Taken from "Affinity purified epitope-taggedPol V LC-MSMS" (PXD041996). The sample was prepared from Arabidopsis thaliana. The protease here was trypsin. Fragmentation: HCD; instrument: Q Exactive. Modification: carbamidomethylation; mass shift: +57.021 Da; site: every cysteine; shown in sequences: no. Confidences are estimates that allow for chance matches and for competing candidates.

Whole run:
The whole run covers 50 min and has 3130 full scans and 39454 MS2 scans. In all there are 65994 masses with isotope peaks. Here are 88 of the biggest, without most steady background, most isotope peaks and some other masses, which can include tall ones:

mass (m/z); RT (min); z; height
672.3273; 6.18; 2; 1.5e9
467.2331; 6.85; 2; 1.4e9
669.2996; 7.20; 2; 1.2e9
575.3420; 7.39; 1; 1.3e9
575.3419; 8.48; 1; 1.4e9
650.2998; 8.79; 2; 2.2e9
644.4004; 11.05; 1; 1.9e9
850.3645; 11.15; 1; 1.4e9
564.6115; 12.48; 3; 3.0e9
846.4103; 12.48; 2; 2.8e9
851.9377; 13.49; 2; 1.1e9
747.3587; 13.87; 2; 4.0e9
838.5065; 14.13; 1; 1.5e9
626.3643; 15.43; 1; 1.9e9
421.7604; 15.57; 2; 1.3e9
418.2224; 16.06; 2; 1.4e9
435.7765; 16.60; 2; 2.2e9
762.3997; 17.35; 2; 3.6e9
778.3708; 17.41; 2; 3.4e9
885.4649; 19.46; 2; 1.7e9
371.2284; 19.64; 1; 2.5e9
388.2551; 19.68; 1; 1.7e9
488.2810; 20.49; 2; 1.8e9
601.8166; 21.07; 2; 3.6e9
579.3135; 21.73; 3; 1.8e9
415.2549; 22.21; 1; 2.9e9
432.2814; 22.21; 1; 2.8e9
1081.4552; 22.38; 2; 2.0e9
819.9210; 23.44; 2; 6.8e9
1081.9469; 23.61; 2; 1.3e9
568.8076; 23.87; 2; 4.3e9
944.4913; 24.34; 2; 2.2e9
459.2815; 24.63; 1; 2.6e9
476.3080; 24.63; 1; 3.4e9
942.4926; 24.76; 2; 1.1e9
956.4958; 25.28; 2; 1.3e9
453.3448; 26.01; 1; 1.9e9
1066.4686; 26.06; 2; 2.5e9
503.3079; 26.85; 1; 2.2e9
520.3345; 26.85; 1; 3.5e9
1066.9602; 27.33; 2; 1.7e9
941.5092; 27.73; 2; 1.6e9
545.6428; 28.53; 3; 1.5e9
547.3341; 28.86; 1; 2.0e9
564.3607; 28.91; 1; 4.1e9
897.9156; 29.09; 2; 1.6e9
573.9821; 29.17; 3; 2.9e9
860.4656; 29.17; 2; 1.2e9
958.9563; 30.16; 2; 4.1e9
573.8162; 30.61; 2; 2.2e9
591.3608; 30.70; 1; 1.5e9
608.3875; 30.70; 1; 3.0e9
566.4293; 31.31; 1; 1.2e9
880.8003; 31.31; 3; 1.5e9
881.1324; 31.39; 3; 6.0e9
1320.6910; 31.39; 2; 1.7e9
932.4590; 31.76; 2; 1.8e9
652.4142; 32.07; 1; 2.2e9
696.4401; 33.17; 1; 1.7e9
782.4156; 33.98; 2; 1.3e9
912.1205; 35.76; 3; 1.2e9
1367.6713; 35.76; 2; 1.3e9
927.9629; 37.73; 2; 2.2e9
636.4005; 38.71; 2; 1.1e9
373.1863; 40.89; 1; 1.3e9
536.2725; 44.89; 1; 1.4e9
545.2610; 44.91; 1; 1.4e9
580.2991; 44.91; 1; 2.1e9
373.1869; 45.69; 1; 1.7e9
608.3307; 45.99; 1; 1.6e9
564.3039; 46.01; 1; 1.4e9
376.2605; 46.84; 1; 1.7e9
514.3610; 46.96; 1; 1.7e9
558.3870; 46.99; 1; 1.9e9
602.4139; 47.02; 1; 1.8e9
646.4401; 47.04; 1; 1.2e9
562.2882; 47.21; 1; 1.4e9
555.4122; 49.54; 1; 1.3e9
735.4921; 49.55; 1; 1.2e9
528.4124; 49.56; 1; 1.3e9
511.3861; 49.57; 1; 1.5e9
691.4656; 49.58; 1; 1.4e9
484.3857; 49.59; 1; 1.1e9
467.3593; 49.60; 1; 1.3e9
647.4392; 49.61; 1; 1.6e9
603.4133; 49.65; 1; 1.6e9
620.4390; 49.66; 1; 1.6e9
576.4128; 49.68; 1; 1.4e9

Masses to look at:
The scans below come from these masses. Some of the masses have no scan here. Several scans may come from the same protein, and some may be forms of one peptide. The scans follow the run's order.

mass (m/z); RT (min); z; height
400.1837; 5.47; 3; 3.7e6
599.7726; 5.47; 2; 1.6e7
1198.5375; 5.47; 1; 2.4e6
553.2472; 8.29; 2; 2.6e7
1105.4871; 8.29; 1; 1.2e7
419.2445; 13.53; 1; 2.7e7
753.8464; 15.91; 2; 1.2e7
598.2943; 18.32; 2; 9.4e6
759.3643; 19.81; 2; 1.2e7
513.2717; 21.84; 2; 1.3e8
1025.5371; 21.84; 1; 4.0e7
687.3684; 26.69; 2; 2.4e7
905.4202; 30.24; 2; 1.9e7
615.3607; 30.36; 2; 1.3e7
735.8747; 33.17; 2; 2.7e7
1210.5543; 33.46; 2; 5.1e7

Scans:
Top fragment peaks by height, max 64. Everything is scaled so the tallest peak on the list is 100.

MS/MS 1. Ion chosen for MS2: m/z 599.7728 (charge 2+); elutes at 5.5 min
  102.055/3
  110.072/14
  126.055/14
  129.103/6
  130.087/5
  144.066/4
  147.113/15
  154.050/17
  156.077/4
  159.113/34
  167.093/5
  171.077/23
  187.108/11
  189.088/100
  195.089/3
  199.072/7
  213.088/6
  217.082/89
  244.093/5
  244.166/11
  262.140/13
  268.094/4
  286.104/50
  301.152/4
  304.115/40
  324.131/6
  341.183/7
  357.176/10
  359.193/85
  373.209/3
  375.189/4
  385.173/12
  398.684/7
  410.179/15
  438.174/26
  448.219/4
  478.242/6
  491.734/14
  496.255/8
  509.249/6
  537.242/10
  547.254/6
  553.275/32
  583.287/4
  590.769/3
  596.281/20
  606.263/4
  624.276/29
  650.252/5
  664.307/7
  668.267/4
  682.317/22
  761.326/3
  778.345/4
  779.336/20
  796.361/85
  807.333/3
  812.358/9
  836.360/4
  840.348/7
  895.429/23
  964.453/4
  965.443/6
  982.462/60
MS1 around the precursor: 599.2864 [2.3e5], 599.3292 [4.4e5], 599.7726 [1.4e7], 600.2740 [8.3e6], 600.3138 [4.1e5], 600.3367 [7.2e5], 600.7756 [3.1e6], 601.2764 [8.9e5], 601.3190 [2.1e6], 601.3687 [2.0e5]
Sequence: SESVNEGHPDK
Probability: 99%
Not ruled out: none in contention
Source protein: S-adenosylmethionine synthase 4 (METK4, Q9LUT2) (or a close relative)
Labelled peaks:
102.055	E immonium
110.072	H immonium
129.103	y1-H2O
130.087	y1-NH3
147.113	y1
159.113	internal SV-CO
167.093	internal GH-CO
187.108	internal SV
189.088	a2
195.089	internal GH
199.072	b2-H2O
213.088	internal PD
217.082	b2
244.093	internal NE
262.140	y2
286.104	b3-H2O
301.152	internal SVN
304.115	b3
324.131	internal EGH
341.183	y3-H2O
359.193	y3
385.173	b4-H2O
398.684	y7(2+)
438.174	internal NEGH
448.219	y8(2+)
478.242	y4-H2O
491.734	y9(2+)
496.255	y4
547.254	y10-H2O(2+)
553.275	y5
590.769	precursor-H2O(2+)
664.307	y6-H2O
682.317	y6
778.345	y7-H2O
779.336	y7-NH3
796.361	y7
812.358	a8
840.348	b8
895.429	y8
964.453	y9-H2O
965.443	y9-NH3
982.462	y9

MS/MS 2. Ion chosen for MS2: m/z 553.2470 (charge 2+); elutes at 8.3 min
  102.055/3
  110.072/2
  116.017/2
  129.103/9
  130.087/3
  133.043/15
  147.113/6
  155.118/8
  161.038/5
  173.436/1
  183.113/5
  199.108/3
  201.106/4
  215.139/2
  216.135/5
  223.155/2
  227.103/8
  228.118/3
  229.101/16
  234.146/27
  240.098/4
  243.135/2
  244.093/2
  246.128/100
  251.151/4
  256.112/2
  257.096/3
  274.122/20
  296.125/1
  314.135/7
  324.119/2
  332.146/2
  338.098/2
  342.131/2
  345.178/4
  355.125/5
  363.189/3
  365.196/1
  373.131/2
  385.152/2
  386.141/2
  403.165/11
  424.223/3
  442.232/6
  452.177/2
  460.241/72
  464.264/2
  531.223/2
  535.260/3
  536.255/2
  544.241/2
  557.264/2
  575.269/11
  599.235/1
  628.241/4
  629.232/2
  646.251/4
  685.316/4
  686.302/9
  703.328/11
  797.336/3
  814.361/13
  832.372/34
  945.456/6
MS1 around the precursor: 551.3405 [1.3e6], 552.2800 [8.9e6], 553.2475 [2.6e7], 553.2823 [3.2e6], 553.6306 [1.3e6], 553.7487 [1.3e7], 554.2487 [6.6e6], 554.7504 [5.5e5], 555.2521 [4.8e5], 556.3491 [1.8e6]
Sequence: CLEQDPESK
Probability: 99%
Not ruled out: none in contention
Source protein: S-adenosylmethionine synthase 4 (METK4, Q9LUT2) (or a close relative)
Labelled peaks:
102.055	E immonium
129.103	y1-H2O
130.087	y1-NH3
133.043	a1
147.113	y1
199.108	internal PE-CO
215.139	internal LE-CO
216.135	y2-H2O
227.103	internal PE
234.146	y2
243.135	internal LE
244.093	internal QD
246.128	a2
256.112	b2-H2O
274.122	b2
296.125	internal PES-H2O
314.135	internal PES
324.119	internal DPE-H2O
342.131	internal DPE
345.178	y3-H2O
363.189	y3
385.152	b3-H2O
403.165	b3
442.232	y4-H2O
460.241	y4
531.223	b4
544.241	precursor-H2O(2+)
575.269	y5
628.241	b5-H2O
629.232	b5-NH3
646.251	b5
685.316	y6-H2O
686.302	y6-NH3
703.328	y6
814.361	y7-H2O
832.372	y7
945.456	y8

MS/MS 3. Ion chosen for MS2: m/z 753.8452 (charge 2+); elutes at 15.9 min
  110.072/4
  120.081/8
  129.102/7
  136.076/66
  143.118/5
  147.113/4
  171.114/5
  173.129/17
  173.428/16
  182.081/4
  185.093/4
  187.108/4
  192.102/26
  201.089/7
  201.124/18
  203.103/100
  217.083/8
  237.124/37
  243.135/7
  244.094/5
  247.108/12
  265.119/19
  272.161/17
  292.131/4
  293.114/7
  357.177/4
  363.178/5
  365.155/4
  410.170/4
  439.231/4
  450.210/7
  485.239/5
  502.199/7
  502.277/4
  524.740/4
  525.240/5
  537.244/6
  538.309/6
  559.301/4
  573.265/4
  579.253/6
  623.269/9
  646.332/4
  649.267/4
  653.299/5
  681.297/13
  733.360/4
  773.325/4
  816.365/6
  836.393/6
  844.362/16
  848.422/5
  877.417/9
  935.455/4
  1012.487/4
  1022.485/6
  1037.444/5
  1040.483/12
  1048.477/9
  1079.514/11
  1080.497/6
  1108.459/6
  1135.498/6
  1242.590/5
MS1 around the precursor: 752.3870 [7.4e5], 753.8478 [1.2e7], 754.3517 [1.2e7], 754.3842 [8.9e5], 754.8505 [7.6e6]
Sequence: YTYGSSSGPHAPVPS
Probability: 90%
Not ruled out: none in contention
Source protein: Protein SRC2 homolog (SRC2, O04023)
Labelled peaks:
110.072	H immonium
136.076	Y immonium
185.093	y2-H2O
203.103	y2
237.124	a2
247.108	b2-H2O
265.119	b2
363.178	internal GPHA
410.170	b3-H2O
502.277	internal PHAPV
848.422	y9
935.455	y10
1022.485	y11
1037.444	b10
1079.514	y12
1108.459	b11
1242.590	y13

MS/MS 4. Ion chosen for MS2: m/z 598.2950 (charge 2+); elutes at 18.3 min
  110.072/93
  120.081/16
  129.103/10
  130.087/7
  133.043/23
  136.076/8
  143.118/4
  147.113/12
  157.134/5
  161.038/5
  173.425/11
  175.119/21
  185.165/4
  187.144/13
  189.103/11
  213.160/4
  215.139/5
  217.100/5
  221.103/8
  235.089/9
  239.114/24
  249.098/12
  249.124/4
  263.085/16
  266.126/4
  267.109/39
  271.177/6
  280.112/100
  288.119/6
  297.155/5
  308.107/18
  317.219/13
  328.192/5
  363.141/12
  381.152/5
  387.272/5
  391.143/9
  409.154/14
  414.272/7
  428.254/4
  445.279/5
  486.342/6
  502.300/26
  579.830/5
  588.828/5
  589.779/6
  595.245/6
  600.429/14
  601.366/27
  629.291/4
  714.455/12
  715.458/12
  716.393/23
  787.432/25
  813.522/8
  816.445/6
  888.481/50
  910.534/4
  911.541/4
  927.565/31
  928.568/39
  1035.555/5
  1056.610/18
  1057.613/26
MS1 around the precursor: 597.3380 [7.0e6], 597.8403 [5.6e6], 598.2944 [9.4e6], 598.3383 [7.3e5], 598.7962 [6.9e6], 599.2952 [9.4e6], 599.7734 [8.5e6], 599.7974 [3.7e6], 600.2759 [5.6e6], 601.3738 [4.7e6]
Sequence: CFTADVGQGIK
Probability: 99%
Not ruled out: none in contention
Source protein: Argininosuccinate synthase, chloroplastic (At4g24830, Q9SZX3)
Labelled peaks:
120.081	F immonium
129.103	y1-H2O
130.087	y1-NH3
133.043	a1
147.113	y1
249.124	internal FT
280.112	a2
288.119	internal TAD
308.107	b2
317.219	y3
391.143	b3-H2O
409.154	b3
428.254	y4-NH3
445.279	y4
502.300	y5
589.779	precursor-NH3(2+)
601.366	y6
716.393	y7
787.432	y8
888.481	y9
1035.555	y10

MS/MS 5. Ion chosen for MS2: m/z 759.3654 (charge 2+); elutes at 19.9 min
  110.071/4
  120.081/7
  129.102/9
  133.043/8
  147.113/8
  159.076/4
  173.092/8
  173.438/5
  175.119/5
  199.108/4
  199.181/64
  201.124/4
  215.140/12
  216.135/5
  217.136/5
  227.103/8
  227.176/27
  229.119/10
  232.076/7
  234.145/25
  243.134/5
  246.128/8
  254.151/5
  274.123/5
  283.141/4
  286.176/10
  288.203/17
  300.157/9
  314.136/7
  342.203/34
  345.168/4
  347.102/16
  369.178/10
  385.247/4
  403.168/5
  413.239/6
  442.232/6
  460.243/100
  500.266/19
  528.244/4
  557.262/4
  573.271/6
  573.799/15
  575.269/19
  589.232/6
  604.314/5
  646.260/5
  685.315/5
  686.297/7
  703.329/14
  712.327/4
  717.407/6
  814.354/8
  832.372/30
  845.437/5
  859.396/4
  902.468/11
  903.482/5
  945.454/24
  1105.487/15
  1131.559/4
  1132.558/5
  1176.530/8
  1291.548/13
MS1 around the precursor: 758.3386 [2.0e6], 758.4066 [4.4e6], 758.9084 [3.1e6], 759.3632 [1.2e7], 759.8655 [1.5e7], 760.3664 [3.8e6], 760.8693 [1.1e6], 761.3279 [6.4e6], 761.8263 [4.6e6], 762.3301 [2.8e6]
Against scan 2, the neutral mass is about 412.24 Da heavier. Recurring here: that scan's y1, y2, y4, y5, y6, y7 and y8.
Sequence: ILDACLEQDPESK
Probability: 99%
Not ruled out: none in contention
Source protein: S-adenosylmethionine synthase 4 (METK4, Q9LUT2) (or a close relative)
Labelled peaks:
129.102	y1-H2O
133.043	C(cam) immonium
147.113	y1
199.108	internal PE-CO
199.181	a2
201.124	internal LD-CO
215.140	internal LE-CO
216.135	y2-H2O
227.103	internal PE
227.176	b2
229.119	internal LD
232.076	internal AC
234.145	y2
243.134	internal LE
246.128	internal CL-CO
274.123	internal CL
300.157	internal LDA
314.136	internal PES
342.203	b3
347.102	internal DAC
385.247	a4
403.168	internal CLE
413.239	b4
442.232	y4-H2O
460.243	y4
557.262	y5-H2O
573.271	b5
575.269	y5
685.315	y6-H2O
686.297	y6-NH3
703.329	y6
814.354	y7-H2O
832.372	y7
945.454	y8
1105.487	y9
1176.530	y10
1291.548	y11

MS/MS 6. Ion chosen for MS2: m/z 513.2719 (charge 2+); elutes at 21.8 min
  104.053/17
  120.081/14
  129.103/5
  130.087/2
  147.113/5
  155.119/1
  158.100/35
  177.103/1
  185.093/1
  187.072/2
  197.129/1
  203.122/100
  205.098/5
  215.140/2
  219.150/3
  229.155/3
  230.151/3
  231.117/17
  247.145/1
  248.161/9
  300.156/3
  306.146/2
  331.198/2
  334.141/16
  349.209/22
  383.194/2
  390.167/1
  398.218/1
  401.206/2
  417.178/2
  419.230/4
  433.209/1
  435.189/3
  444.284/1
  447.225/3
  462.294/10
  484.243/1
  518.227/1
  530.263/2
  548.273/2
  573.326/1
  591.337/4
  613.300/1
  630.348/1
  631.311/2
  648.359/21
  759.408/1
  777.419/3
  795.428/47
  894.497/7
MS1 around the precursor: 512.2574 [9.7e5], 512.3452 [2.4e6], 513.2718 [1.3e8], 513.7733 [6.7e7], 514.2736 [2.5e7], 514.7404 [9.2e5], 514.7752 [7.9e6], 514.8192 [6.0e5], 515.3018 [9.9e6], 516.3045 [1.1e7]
Sequence: MVFGEITTK
Probability: 99%
Not ruled out: none in contention
Source protein: S-adenosylmethionine synthase 4 (METK4, Q9LUT2) (or a close relative)
Labelled peaks:
104.053	M immonium
120.081	F immonium
129.103	y1-H2O
130.087	y1-NH3
147.113	y1
177.103	internal FG-CO
187.072	internal GE
197.129	internal IT-H2O
203.122	a2
205.098	internal FG
215.140	internal IT
219.150	internal VF-CO
230.151	y2-H2O
231.117	b2
247.145	internal VF
248.161	y2
300.156	internal GEI
331.198	y3-H2O
334.141	internal FGE
349.209	y3
398.218	y7(2+)
401.206	internal GEIT
433.209	internal VFGE
444.284	y4-H2O
447.225	internal FGEI
462.294	y4
573.326	y5-H2O
591.337	y5
630.348	y6-H2O
648.359	y6
777.419	y7-H2O
795.428	y7
894.497	y8

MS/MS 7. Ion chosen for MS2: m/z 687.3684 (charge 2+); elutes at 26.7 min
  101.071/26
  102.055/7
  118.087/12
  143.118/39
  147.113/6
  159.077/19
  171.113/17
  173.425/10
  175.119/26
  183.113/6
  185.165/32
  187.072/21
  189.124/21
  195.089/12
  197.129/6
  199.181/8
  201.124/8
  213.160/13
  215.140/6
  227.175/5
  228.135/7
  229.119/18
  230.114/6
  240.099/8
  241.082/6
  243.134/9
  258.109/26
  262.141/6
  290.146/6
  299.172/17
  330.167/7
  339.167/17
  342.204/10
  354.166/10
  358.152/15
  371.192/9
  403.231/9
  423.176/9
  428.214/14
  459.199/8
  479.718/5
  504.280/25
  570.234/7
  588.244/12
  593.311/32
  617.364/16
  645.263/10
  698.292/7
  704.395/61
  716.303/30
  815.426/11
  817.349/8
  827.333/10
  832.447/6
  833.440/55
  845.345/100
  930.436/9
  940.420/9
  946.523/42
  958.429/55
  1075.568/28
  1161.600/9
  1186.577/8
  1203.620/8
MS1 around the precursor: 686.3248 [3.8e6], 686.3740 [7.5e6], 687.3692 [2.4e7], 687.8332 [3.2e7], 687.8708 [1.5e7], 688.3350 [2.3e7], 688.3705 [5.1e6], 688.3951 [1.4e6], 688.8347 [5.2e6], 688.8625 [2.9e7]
Sequence: AVQELESLTLDR
Probability: 99%
Not ruled out: none in contention
Source protein: Argininosuccinate synthase, chloroplastic (At4g24830, Q9SZX3)
Labelled peaks:
101.071	Q immonium
102.055	E immonium
143.118	a2
171.113	b2
175.119	y1
290.146	y2
299.172	b3
330.167	internal LES
371.192	internal QEL
403.231	y3
428.214	b4
504.280	y4
593.311	y10-H2O(2+)
617.364	y5
704.395	y6
815.426	y7-H2O
833.440	y7
946.523	y8
1075.568	y9
1203.620	y10

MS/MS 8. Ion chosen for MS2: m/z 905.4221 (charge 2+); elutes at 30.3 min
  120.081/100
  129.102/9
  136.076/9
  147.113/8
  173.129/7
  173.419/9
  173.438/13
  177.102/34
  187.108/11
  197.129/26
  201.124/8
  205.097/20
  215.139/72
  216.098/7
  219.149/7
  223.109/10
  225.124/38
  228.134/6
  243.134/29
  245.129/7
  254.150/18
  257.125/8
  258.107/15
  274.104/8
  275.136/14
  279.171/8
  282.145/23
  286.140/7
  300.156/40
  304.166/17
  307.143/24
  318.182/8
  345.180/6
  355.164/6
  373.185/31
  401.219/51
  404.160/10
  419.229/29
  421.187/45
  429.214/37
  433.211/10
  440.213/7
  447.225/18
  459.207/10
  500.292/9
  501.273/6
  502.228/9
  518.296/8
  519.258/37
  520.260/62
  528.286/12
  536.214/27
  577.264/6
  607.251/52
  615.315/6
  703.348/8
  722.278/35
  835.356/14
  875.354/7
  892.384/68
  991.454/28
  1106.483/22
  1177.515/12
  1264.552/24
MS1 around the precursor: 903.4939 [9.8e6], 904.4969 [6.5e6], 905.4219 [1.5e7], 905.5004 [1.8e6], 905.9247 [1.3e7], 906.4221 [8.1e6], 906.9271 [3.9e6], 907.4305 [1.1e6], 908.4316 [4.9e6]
Sequence: EIGFVSADVGLDADNCK
Probability: 99%
Not ruled out: none in contention
Source protein: S-adenosylmethionine synthase 4 (METK4, Q9LUT2)
Labelled peaks:
120.081	F immonium
129.102	y1-H2O
147.113	y1
177.102	internal GF-CO
187.108	internal VS
205.097	internal GF
215.139	a2
225.124	b2-H2O
243.134	b2
274.104	internal SAD
282.145	b3-H2O
286.140	internal ADV
300.156	b3
304.166	internal GFV
307.143	y2
318.182	internal IGF
404.160	y3-NH3
419.229	a4
421.187	y3
429.214	b4-H2O
447.225	b4
528.286	b5-H2O
536.214	y4
607.251	y5
615.315	b6-H2O
722.278	y6
835.356	y7
875.354	y8-NH3
892.384	y8
991.454	y9
1106.483	y10
1177.515	y11
1264.552	y12

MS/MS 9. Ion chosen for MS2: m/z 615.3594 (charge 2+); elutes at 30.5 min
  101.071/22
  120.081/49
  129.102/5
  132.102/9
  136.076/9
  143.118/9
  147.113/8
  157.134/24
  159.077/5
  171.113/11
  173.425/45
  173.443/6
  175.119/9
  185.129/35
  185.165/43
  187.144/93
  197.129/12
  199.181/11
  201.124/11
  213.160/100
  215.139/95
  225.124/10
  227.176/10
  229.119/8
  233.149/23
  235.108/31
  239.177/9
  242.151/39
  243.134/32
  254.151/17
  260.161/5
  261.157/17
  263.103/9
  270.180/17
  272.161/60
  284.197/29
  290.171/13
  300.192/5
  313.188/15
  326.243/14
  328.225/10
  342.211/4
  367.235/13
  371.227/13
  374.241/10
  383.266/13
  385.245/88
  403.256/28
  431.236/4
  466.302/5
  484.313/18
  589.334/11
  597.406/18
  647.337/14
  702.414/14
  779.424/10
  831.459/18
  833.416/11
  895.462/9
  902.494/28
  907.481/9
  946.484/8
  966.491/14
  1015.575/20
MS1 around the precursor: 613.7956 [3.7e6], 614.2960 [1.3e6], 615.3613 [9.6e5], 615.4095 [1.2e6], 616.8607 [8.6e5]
Sequence: TLLAELNTIGGK
Probability: 99%
Not ruled out: none in contention
Source protein: Argininosuccinate synthase, chloroplastic (At4g24830, Q9SZX3)
Labelled peaks:
129.102	y1-H2O
147.113	y1
187.144	a2
197.129	b2-H2O
215.139	b2
254.151	internal TIG-H2O
261.157	y3
272.161	internal TIG
328.225	b3
374.241	y4
589.334	y6
702.414	y7
831.459	y8
902.494	y9
1015.575	y10

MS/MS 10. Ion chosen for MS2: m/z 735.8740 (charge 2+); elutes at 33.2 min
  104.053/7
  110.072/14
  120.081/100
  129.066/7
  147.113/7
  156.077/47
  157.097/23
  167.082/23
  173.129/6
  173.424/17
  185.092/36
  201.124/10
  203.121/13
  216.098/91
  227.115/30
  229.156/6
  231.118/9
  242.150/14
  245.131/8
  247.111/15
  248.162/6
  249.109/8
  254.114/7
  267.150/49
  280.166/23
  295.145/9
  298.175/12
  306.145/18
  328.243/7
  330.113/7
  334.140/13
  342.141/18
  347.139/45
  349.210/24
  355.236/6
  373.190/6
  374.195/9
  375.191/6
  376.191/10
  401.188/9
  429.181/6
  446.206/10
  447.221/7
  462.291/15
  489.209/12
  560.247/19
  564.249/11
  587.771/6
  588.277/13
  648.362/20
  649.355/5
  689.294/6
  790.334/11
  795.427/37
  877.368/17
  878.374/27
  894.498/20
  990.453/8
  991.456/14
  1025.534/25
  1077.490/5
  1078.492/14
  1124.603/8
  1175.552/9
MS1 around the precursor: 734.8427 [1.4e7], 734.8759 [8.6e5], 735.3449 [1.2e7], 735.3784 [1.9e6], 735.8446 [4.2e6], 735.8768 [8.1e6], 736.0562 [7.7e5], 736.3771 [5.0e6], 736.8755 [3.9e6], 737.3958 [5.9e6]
Compared with scan 6, the neutral mass is about 445.20 Da heavier. The peaks in common include scan 6's y1, y2, y3, y4, y6, y7 and y8.
Sequence: TNMVMVFGEITTK
Probability: 99%
Not ruled out: none in contention
Source protein: S-adenosylmethionine synthase 4 (METK4, Q9LUT2) (or a close relative)
Labelled peaks:
104.053	M immonium
120.081	F immonium
147.113	y1
203.121	internal MV-CO
216.098	b2
231.118	internal MV
248.162	y2
330.113	b3-NH3
334.140	internal FGE
347.139	b3
349.210	y3
429.181	b4-NH3
446.206	b4
447.221	internal FGEI
462.291	y4
648.362	y6
795.427	y7
894.498	y8
1025.534	y9
1124.603	y10

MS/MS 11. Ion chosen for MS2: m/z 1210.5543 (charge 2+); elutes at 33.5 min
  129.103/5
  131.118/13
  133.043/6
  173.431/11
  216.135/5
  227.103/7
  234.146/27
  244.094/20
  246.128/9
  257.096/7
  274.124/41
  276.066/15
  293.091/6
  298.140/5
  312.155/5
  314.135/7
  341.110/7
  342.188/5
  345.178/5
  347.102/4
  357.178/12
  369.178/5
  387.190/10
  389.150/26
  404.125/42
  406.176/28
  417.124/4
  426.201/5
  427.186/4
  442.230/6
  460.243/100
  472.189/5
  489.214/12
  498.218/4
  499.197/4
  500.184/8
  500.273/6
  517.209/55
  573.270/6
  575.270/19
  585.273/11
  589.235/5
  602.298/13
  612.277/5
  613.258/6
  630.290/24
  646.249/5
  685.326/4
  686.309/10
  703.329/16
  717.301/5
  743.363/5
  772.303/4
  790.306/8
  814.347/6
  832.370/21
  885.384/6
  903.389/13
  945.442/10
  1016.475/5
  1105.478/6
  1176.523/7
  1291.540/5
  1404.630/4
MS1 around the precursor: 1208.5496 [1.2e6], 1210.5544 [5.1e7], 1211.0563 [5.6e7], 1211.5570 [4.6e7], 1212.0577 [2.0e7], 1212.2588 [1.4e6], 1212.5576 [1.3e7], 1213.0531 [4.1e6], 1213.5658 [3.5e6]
Relative to scan 5, this peptide measures about 902.38 Da heavier. Recurring here: scan 5's y4, y5, y6, y7, y8, y9, y10 and y11.
Sequence: LCDQISDAILDACLEQDPESK
Probability: 99%
Not ruled out: none in contention
Source protein: S-adenosylmethionine synthase 4 (METK4, Q9LUT2) (or a close relative)
Labelled peaks:
129.103	y1-H2O
133.043	C(cam) immonium
216.135	y2-H2O
227.103	internal PE
234.146	y2
244.094	internal DQ
246.128	a2
274.124	b2
276.066	internal CD
314.135	internal PES
345.178	y3-H2O
347.102	internal DAC
357.178	internal DQI
387.190	internal ISDA
389.150	b3
404.125	internal CDQ
442.230	y4-H2O
460.243	y4
489.214	a4
499.197	b4-H2O
500.184	b4-NH3
517.209	b4
575.270	y5
602.298	a5
612.277	b5-H2O
613.258	b5-NH3
630.290	b5
685.326	y6-H2O
686.309	y6-NH3
703.329	y6
814.347	b7-H2O
832.370	y7
885.384	b8-H2O
903.389	b8
945.442	y8
1016.475	b9
1105.478	y9
1176.523	y10
1291.540	y11
1404.630	y12

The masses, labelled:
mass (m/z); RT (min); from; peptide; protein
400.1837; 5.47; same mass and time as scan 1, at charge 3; SESVNEGHPDK; METK4 (or a close relative)
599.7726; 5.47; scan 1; SESVNEGHPDK; METK4 (or a close relative)
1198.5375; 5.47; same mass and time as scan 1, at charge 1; SESVNEGHPDK; METK4 (or a close relative)
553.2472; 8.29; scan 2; CLEQDPESK; METK4 (or a close relative)
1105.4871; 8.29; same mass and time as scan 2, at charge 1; CLEQDPESK; METK4 (or a close relative)
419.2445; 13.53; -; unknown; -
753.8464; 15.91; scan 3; YTYGSSSGPHAPVPS; SRC2
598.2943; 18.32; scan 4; CFTADVGQGIK; At4g24830
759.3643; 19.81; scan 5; ILDACLEQDPESK; METK4 (or a close relative)
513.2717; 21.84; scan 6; MVFGEITTK; METK4 (or a close relative)
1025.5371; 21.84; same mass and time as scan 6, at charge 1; MVFGEITTK; METK4 (or a close relative)
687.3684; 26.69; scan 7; AVQELESLTLDR; At4g24830
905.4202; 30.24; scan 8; EIGFVSADVGLDADNCK; METK4
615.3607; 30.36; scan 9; TLLAELNTIGGK; At4g24830
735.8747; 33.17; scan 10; TNMVMVFGEITTK; METK4 (or a close relative)
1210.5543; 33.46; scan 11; LCDQISDAILDACLEQDPESK; METK4 (or a close relative)

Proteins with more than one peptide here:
- Scans 1, 2, 5, 6, 8, 10 and 11: 7 peptides of S-adenosylmethionine synthase 4 (METK4, Q9LUT2). These scans cover residues 8-39, 48-60 and 75-91 of its 393 residues. 6 of the peptides could also come from a close relative.
- Scans 4, 7 and 9: 3 peptides of Argininosuccinate synthase, chloroplastic (At4g24830, Q9SZX3). These scans cover residues 126-136, 334-345 and 378-389 of its 494 residues.